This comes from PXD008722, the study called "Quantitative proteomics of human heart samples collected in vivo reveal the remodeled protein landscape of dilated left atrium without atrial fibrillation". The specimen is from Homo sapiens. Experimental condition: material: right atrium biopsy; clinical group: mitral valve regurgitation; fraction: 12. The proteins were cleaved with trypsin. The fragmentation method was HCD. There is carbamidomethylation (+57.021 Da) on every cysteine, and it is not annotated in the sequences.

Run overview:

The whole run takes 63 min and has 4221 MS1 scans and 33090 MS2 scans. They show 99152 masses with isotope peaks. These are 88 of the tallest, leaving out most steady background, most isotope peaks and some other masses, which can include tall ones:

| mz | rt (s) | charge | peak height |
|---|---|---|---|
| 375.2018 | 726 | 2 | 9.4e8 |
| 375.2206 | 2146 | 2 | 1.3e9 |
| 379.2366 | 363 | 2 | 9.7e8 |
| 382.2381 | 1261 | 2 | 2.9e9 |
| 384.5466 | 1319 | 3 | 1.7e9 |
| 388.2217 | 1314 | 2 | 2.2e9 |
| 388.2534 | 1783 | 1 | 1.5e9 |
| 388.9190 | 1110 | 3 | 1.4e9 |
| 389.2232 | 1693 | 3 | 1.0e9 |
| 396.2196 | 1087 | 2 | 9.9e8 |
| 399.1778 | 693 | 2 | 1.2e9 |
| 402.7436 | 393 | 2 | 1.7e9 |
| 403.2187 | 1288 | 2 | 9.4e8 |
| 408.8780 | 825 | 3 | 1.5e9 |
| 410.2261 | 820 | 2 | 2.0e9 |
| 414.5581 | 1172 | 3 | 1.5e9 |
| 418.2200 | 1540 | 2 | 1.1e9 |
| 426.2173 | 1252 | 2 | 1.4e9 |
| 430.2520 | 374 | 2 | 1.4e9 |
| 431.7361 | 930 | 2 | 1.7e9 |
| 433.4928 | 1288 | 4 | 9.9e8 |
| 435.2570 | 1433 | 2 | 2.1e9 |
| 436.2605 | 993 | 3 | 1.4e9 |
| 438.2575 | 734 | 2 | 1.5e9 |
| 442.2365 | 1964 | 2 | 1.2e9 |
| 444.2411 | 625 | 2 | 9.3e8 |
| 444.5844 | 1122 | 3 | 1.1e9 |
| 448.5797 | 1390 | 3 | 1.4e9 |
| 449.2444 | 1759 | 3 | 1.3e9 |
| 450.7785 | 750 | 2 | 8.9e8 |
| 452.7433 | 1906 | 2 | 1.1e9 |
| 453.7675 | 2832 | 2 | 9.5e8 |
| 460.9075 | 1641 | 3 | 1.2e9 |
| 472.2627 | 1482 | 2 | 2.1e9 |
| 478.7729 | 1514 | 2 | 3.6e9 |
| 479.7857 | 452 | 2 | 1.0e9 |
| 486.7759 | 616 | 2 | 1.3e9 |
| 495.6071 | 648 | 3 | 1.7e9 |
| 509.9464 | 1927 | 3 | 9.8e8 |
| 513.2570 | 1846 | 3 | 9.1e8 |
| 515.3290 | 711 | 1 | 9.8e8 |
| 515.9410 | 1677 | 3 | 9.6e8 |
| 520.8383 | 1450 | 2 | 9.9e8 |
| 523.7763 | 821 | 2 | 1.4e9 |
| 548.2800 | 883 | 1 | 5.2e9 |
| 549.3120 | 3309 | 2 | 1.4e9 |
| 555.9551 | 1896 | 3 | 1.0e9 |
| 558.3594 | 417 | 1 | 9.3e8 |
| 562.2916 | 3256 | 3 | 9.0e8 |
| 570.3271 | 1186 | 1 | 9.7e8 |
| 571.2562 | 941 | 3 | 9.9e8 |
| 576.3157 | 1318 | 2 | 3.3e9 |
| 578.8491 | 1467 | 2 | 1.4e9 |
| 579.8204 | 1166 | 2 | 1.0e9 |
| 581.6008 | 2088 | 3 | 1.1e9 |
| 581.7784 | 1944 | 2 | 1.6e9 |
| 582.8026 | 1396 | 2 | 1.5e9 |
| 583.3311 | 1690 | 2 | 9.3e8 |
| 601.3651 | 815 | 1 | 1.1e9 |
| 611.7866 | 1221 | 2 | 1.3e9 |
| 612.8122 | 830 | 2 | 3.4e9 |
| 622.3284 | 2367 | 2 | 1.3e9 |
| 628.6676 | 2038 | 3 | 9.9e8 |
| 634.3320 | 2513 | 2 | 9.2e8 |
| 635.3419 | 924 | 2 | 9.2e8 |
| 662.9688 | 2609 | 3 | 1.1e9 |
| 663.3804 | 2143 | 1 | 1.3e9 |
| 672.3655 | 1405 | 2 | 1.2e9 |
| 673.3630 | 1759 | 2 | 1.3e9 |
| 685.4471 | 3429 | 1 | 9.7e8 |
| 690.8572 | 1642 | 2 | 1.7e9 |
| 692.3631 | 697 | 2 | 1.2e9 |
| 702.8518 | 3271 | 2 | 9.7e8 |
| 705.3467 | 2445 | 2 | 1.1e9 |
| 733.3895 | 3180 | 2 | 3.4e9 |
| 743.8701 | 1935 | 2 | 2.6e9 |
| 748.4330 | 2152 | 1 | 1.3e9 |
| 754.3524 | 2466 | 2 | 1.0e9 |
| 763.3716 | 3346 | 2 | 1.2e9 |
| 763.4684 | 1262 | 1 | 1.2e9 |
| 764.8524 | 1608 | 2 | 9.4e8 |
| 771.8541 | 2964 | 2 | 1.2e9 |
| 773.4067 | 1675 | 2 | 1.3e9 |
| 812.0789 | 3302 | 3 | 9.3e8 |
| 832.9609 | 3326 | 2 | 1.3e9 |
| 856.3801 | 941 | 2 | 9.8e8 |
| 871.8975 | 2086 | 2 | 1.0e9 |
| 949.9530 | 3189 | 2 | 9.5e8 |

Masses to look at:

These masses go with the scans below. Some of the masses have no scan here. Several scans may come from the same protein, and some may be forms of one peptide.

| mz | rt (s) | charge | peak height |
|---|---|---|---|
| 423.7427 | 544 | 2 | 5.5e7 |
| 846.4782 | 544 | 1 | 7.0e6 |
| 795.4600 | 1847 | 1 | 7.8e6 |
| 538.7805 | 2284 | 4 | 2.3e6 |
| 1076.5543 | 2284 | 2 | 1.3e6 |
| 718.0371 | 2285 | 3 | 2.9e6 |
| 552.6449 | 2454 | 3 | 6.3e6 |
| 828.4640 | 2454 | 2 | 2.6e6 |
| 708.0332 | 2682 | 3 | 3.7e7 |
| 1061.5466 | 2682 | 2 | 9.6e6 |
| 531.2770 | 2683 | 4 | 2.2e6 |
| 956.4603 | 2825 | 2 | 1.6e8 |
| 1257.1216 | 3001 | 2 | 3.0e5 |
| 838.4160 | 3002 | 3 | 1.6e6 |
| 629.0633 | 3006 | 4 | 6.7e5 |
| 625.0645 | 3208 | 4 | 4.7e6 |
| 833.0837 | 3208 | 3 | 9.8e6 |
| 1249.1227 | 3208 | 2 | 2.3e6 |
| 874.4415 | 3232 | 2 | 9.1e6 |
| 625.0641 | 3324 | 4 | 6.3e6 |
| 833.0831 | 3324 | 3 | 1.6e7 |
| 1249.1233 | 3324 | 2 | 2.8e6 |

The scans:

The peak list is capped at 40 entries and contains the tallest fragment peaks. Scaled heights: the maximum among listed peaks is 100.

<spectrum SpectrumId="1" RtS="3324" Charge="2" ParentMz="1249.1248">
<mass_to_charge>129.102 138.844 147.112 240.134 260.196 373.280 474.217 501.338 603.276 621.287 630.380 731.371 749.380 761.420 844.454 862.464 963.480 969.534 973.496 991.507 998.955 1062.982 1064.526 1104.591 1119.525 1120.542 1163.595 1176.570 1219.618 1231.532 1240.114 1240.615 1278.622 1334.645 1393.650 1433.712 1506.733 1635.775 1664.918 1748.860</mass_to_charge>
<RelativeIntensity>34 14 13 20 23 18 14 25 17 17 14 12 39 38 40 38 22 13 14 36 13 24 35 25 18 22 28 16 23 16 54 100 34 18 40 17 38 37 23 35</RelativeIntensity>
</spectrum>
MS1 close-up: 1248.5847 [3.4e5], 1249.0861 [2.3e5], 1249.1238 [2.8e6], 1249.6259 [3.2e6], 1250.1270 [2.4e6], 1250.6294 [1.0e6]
What each peak is: p-NH3(2+) 1240.62; p-H2O(2+) 1240.11; y12 1393.65; b7-H2O 844.45; b6 749.38; y13 1506.73; b7 862.46; y6 761.42; y14 1635.78; b8 991.51; y15 1748.86; y9 1064.53; y11 1278.62; y1-H2O 129.10; y10 1163.60; b9 1104.59; y4 501.34; b18(2+) 1062.98; y2 260.20; b10 1219.62; y8 963.48; y19(2+) 1120.54; b2-H2O 240.13; y3 373.28; b19(2+) 1119.53; b11 1334.65; b12 1433.71; b5-H2O 603.28; b5 621.29; b8-H2O 973.50; y5 630.38; b4 474.22; y1 147.11; b17(2+) 998.96; b6-H2O 731.37
Ranking:
1. EKSEFKLELDDVTSN(+0.98)MEQIIK (confidence 0.98)

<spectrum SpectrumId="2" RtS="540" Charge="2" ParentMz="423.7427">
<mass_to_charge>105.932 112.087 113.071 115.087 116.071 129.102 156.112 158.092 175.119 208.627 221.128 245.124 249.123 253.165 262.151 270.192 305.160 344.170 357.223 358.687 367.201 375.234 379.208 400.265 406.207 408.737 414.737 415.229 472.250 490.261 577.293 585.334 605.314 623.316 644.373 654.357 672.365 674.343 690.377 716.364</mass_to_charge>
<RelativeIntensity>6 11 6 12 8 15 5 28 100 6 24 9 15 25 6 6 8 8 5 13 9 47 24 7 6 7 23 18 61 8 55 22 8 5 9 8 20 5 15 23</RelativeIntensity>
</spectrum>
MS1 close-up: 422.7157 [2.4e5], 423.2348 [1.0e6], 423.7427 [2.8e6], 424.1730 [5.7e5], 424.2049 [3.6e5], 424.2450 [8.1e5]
What each peak is: y1 175.12; b4 472.25; y5 577.29; y3 375.23; y1-NH3 158.09; b2-NH3 253.17; y6-NH3 716.36; p-H2O(2+) 414.74; b5 585.33; b6 672.37; p-NH3(2+) 415.23; y6-NH3(2+) 358.69; imm. R-NH3 112.09; y2-NH3 245.12; y6(2+) 367.20; a6 644.37; b6-H2O 654.36; y4 490.26; b2 270.19; y2 262.15; b3 357.22
Ranking:
1. LRSDLSR (confidence 0.99)

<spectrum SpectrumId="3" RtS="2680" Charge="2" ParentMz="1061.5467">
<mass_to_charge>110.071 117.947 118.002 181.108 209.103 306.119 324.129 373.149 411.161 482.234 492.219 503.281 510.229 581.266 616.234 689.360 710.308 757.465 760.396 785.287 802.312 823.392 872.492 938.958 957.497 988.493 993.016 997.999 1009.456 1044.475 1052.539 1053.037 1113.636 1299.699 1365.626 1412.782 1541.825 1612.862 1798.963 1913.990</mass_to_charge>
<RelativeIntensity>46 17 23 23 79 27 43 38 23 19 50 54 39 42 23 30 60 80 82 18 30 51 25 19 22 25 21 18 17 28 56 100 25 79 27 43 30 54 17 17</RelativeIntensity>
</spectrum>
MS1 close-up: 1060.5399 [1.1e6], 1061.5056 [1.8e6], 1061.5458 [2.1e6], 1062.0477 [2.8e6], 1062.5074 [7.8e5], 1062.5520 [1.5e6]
What each peak is: p-NH3(2+) 1053.04; y6 757.47; y11 1299.70; b2 209.10; b7 710.31; p-H2O(2+) 1052.54; y14 1612.86; b8 823.39; b5-H2O 492.22; imm. H 110.07; b3 324.13; y12 1412.78; b6 581.27; b5 510.23; y13 1541.83; b3-H2O 306.12; b13 1365.63; y7 872.49; y9 1113.64; b18(2+) 988.49; b4 411.16; a2 181.11; y17(2+) 957.50; y18(2+) 993.02; a5 482.23; b17(2+) 938.96; b10 1009.46; y17 1913.99; y16 1798.96
Ranking:
1. HADSVAELGEQIDNLQRVK (confidence 0.99)

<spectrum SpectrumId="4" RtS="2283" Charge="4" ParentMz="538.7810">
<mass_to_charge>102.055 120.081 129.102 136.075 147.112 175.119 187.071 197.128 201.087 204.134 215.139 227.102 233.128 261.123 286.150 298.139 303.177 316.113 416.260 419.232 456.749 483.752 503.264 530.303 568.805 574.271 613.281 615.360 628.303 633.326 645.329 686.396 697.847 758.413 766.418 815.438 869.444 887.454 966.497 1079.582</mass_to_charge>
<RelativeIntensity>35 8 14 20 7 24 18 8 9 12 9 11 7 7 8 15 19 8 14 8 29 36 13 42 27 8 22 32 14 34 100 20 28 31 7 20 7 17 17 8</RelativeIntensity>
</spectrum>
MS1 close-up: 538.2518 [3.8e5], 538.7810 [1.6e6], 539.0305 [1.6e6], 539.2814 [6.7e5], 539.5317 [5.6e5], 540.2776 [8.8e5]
What each peak is: y5 645.33; y4 530.30; b9(2+) 483.75; imm. E 102.06; b12(2+) 633.33; y6 758.41; b13(2+) 697.85; b11(2+) 568.81; y1 175.12; y2 303.18; int AD 187.07; b9 966.50; y7 887.45; y3 416.26; b2(2+) 129.10; y5-NH3 628.30; b14(3+) 503.26; int AE 201.09; y2-NH3 286.15; int GEQ(+0.98) 316.11; b10 1079.58; b8(2+) 419.23; b7 766.42; y7-H2O 869.44
Ranking:
1. KKHADSVAELGEQ(+0.98)IDNLQR (confidence 0.98)

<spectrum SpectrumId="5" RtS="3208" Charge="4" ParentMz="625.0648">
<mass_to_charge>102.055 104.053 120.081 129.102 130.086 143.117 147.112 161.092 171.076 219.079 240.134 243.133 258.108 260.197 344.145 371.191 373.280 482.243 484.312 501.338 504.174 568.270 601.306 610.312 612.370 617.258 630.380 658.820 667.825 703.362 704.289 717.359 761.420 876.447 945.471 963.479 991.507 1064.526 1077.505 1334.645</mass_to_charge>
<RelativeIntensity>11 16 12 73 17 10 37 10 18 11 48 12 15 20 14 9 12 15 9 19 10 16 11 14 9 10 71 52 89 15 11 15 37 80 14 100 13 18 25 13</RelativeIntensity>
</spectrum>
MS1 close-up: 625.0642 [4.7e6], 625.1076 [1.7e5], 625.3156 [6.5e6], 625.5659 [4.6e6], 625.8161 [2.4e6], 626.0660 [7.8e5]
Same neutral mass as scan 1, in a different charge state, but 2 min earlier. Recurring here: that scan's y1, y2, y3, y4, y5, y6, y8 and y9.
What each peak is: y8 963.48; b11(2+) 667.83; y7 876.45; y1-H2O 129.10; y5 630.38; b11-H2O(2+) 658.82; b2-H2O 240.13; y1 147.11; y6 761.42; y2 260.20; y4 501.34; y9 1064.53; y1-NH3 130.09; imm. M 104.05; b12(2+) 717.36; y8(2+) 482.24; int EQ 258.11; b10(2+) 610.31; y8-H2O 945.47; int LDD 344.15; b8 991.51; b11 1334.65; int LE 243.13; imm. F 120.08; y3 373.28; a1 102.06; b10-H2O(2+) 601.31; int N(+0.98)MEQ 504.17; y5-H2O 612.37; y4-NH3 484.31; int EQI 371.19
Ranking:
1. EKSEFKLELDDVTSN(+0.98)MEQIIK (confidence 0.99)

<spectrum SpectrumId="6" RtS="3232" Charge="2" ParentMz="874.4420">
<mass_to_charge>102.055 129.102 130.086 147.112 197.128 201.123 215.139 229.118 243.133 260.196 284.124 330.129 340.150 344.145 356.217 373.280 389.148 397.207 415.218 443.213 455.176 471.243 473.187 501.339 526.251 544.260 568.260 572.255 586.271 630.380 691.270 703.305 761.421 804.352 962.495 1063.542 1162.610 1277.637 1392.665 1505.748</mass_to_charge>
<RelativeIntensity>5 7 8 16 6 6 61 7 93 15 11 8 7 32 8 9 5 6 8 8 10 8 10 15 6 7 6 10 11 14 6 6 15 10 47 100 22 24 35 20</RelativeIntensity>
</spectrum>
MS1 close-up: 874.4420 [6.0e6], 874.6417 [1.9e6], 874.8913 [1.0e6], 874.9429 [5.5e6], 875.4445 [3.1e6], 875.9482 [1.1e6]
Relative to scan 5, the neutral mass is about 749.36 Da lighter. Recurring here: scan 5's y1, y2, y3, y4, y5 and y6.
What each peak is: y9 1063.54; b2 243.13; a2 215.14; y8 962.50; y12 1392.67; int LDD 344.15; y11 1277.64; y10 1162.61; y13 1505.75; y1 147.11; y6 761.42; y4 501.34; y2 260.20; y5 630.38; b5 586.27; int ELDD 473.19; y3 373.28; int DDV 330.13; y1-NH3 130.09; b4 471.24; int LDDV 443.21; b3 356.22; y1-H2O 129.10; int LD 229.12; b5-H2O 568.26; int VT 201.12; imm. E 102.06; int MEQ 389.15
Ranking:
1. LELDDVTSNMEQIIK (confidence 0.99)

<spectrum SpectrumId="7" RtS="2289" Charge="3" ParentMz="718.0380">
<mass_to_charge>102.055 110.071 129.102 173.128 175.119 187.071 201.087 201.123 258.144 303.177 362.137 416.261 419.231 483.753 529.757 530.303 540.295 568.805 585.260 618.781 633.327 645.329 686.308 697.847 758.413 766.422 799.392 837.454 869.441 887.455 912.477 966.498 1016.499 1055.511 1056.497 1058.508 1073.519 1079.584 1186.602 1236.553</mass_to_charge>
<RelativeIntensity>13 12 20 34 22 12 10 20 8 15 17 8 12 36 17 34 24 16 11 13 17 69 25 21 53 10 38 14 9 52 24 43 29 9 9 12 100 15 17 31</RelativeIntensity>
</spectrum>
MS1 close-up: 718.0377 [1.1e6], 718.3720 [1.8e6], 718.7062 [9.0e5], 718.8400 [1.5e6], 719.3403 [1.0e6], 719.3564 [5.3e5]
The same neutral mass as scan 4, at another charge and at about the same time. The peaks in common include that scan's b13(2+), y1, y2, y3, y4, y5, y6 and y7.
What each peak is: y9 1073.52; y5 645.33; y6 758.41; y7 887.46; b9 966.50; b9(2+) 483.75; y4 530.30; y8 1016.50; b10(2+) 540.30; y1 175.12; b13(2+) 697.85; b2(2+) 129.10; b12(2+) 633.33; y10 1186.60; b11(2+) 568.81; b10 1079.58; y2 303.18; b8 837.45; imm. E 102.06; b8(2+) 419.23; imm. H 110.07; int AD 187.07; int AE 201.09; b7 766.42; y9-NH3 1056.50; y7-H2O 869.44; y9-H2O 1055.51; y3 416.26; int SVA 258.14
Ranking:
1. KKHADSVAELGEQ(+0.98)IDNLQR (confidence 0.99)

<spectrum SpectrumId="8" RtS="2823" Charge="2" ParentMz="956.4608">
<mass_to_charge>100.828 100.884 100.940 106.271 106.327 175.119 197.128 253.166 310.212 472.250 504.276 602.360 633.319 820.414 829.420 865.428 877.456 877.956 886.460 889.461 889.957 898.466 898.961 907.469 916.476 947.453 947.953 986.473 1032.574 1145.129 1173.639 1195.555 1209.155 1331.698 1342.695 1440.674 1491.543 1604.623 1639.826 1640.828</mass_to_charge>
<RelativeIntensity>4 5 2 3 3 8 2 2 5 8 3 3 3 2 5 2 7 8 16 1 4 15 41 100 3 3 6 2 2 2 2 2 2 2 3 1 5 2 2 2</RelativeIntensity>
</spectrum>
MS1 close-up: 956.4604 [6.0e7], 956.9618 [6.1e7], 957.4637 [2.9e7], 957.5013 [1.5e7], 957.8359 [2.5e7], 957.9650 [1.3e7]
Against scan 2, the neutral mass is about 1065.44 Da heavier. The peaks in common include scan 2's b4 and y1. Moved by the same mass: scan 2's y3 to 1440.67 (y11 here).
What each peak is: p-H3PO4(2+) 907.47; b4 472.25; y1 175.12; p-NH3(2+) 947.95; p-H2O(2+) 947.45; y4 504.28; y5 633.32; y11-H3PO4 1342.70; b2-NH3 253.17; b14-H3PO4 M+1 1640.83; b14-H3PO4(2+) 820.41; b14-H3PO4 1639.83; y8-H2O 986.47; y11 1440.67
Ranking:
1. LRSDLS(+79.97)RELEEISER (confidence 0.70)

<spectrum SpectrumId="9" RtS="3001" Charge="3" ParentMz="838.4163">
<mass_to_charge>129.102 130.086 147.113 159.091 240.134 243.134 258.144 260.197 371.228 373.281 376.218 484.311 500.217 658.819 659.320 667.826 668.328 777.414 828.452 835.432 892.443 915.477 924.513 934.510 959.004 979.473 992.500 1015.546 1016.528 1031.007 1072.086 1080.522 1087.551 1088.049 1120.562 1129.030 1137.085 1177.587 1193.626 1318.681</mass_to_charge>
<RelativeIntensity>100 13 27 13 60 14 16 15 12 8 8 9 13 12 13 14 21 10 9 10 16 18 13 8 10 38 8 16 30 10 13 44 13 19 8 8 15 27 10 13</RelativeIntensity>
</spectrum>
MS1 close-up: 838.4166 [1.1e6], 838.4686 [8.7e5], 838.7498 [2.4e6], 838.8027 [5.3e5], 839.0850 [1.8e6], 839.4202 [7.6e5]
Relative to scan 1, this peptide measures about 15.99 Da heavier. Shared peaks include scan 1's y1, y2 and y3. Moved by the same mass: that scan's y6 to 777.41, y8 to 979.47, y9 to 1080.52.
What each peak is: y1-H2O 129.10; b2-H2O 240.13; y9 1080.52; y8 979.47; y9-CH4SO 1016.53; y1 147.11; b11(2+) M+1 668.33; y8-CH4SO 915.48; b2 258.14; y7 892.44; y2 260.20; b11(2+) 667.83; int LE 243.13; y1-NH3 130.09; b11-H2O(2+) M+1 659.32; b11-H2O(2+) 658.82; int KLE 371.23; y6 777.41; y4-NH3 484.31; y3 373.28
Ranking:
1. EKSEFKLELDDVTSN(+0.98)M(+15.99)EQIIK (confidence 0.85)

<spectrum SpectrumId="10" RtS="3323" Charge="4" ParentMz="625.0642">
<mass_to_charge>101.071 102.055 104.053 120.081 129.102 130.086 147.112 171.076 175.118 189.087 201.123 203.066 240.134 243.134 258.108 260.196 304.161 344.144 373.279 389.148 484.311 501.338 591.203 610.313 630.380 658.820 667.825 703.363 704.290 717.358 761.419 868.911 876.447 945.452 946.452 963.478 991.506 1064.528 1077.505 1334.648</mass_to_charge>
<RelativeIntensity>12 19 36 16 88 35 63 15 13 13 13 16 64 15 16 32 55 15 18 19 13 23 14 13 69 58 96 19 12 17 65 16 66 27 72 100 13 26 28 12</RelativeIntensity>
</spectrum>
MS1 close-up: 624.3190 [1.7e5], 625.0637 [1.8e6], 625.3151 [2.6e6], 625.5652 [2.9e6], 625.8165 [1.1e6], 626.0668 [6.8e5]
The same precursor as scan 5, but 2 min later. The peaks in common include that scan's y2, y3, y4, y5, y6, y7, y8 and y9.
What each peak is: y8 963.48; b11(2+) 667.83; y1-H2O 129.10; y8-NH3 946.45; y5 630.38; y7 876.45; y6 761.42; b2-H2O 240.13; y1 147.11; b11-H2O(2+) 658.82; imm. M 104.05; y1-NH3 130.09; y2 260.20; y9 1064.53; y4 501.34; a1 102.06; int MEQ 389.15; y3 373.28; b12(2+) 717.36; int EQ 258.11; b15(2+) 868.91; imm. F 120.08; int SN(+0.98) 203.07; int TS-H2O 171.08; int LDD 344.14; int LE 243.13; y4-NH3 484.31; int TS 189.09; b10(2+) 610.31; b8 991.51; int VT 201.12; imm. Q 101.07; b11 1334.65
Ranking:
1. EKSEFKLELDDVTSN(+0.98)MEQIIK (confidence 0.99)

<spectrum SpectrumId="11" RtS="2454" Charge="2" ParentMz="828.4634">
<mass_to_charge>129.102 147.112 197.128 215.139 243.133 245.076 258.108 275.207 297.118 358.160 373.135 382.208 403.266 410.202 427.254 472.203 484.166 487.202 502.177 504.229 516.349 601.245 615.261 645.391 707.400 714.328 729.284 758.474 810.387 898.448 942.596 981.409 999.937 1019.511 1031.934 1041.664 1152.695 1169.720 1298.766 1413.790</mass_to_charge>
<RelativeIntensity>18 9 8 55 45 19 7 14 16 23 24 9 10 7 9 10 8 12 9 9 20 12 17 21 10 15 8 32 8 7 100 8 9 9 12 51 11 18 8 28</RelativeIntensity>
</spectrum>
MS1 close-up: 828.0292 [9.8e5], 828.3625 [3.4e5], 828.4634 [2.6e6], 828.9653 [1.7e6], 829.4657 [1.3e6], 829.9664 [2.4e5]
What each peak is: y8 942.60; a2 215.14; y9 1041.66; b2 243.13; y6 758.47; y12 1413.79; int DEQ 373.14; b3 358.16; y5 645.39; y4 516.35; int ED 245.08; y1-H2O 129.10; y10 1169.72; b5 615.26; b6 714.33; y2 275.21; b4 487.20; y10-NH3 1152.70; y3 403.27; int DEQV 472.20; y12(2+) 707.40; y1 147.11; int EDEQ 502.18; int LALQ(+0.98) 427.25; y11 1298.77; b7-NH3 810.39; b8 898.45; int EQ 258.11
Ranking:
1. IEDEQVLALQ(+0.98)LQKK (confidence 0.99)

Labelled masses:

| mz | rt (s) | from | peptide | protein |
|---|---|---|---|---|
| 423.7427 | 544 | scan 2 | LRSDLSR | MYH6 (or a close relative) |
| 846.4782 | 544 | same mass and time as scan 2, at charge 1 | LRSDLSR | MYH6 (or a close relative) |
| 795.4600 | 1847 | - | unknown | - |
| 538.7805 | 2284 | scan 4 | KKHADSVAELGEQ(+0.98)IDNLQR | MYH6 (or a close relative) |
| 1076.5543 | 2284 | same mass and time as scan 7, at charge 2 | KKHADSVAELGEQ(+0.98)IDNLQR | MYH6 (or a close relative) |
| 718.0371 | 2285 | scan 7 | KKHADSVAELGEQ(+0.98)IDNLQR | MYH6 (or a close relative) |
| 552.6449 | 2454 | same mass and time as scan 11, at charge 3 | IEDEQVLALQ(+0.98)LQKK | MYH6 |
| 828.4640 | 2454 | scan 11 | IEDEQVLALQ(+0.98)LQKK | MYH6 |
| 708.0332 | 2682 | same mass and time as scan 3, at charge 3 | HADSVAELGEQIDNLQRVK | MYH6 (or a close relative) |
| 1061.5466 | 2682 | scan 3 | HADSVAELGEQIDNLQRVK | MYH6 (or a close relative) |
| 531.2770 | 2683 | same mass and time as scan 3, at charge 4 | HADSVAELGEQIDNLQRVK | MYH6 (or a close relative) |
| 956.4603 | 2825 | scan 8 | LRSDLS(+79.97)RELEEISER (uncertain) | MYH6 (or a close relative), if the peptide is right |
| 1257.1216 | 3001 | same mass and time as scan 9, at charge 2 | EKSEFKLELDDVTSN(+0.98)M(+15.99)EQIIK | MYH6 (or a close relative) |
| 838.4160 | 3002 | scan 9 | EKSEFKLELDDVTSN(+0.98)M(+15.99)EQIIK | MYH6 (or a close relative) |
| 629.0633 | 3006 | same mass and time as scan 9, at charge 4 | EKSEFKLELDDVTSN(+0.98)M(+15.99)EQIIK | MYH6 (or a close relative) |
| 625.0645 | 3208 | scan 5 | EKSEFKLELDDVTSN(+0.98)MEQIIK | MYH6 (or a close relative) |
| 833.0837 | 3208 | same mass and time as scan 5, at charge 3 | EKSEFKLELDDVTSN(+0.98)MEQIIK | MYH6 (or a close relative) |
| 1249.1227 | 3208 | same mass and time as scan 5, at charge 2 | EKSEFKLELDDVTSN(+0.98)MEQIIK | MYH6 (or a close relative) |
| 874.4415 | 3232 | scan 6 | LELDDVTSNMEQIIK | MYH6 (or a close relative) |
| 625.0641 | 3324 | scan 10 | EKSEFKLELDDVTSN(+0.98)MEQIIK | MYH6 (or a close relative) |
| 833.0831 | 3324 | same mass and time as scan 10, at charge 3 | EKSEFKLELDDVTSN(+0.98)MEQIIK | MYH6 (or a close relative) |
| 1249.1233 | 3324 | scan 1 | EKSEFKLELDDVTSN(+0.98)MEQIIK | MYH6 (or a close relative) |

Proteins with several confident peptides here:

- Scans 1, 2, 3, 4, 5, 6, 7, 9, 10 and 11: 6 peptides of Myosin-6 (MYH6, P13533). These scans cover residues 1096-1109, 1137-1143, 1196-1216 and 1222-1242 of its 1939 residues. 5 of the peptides could also come from a close relative. Scan 8 may belong here too.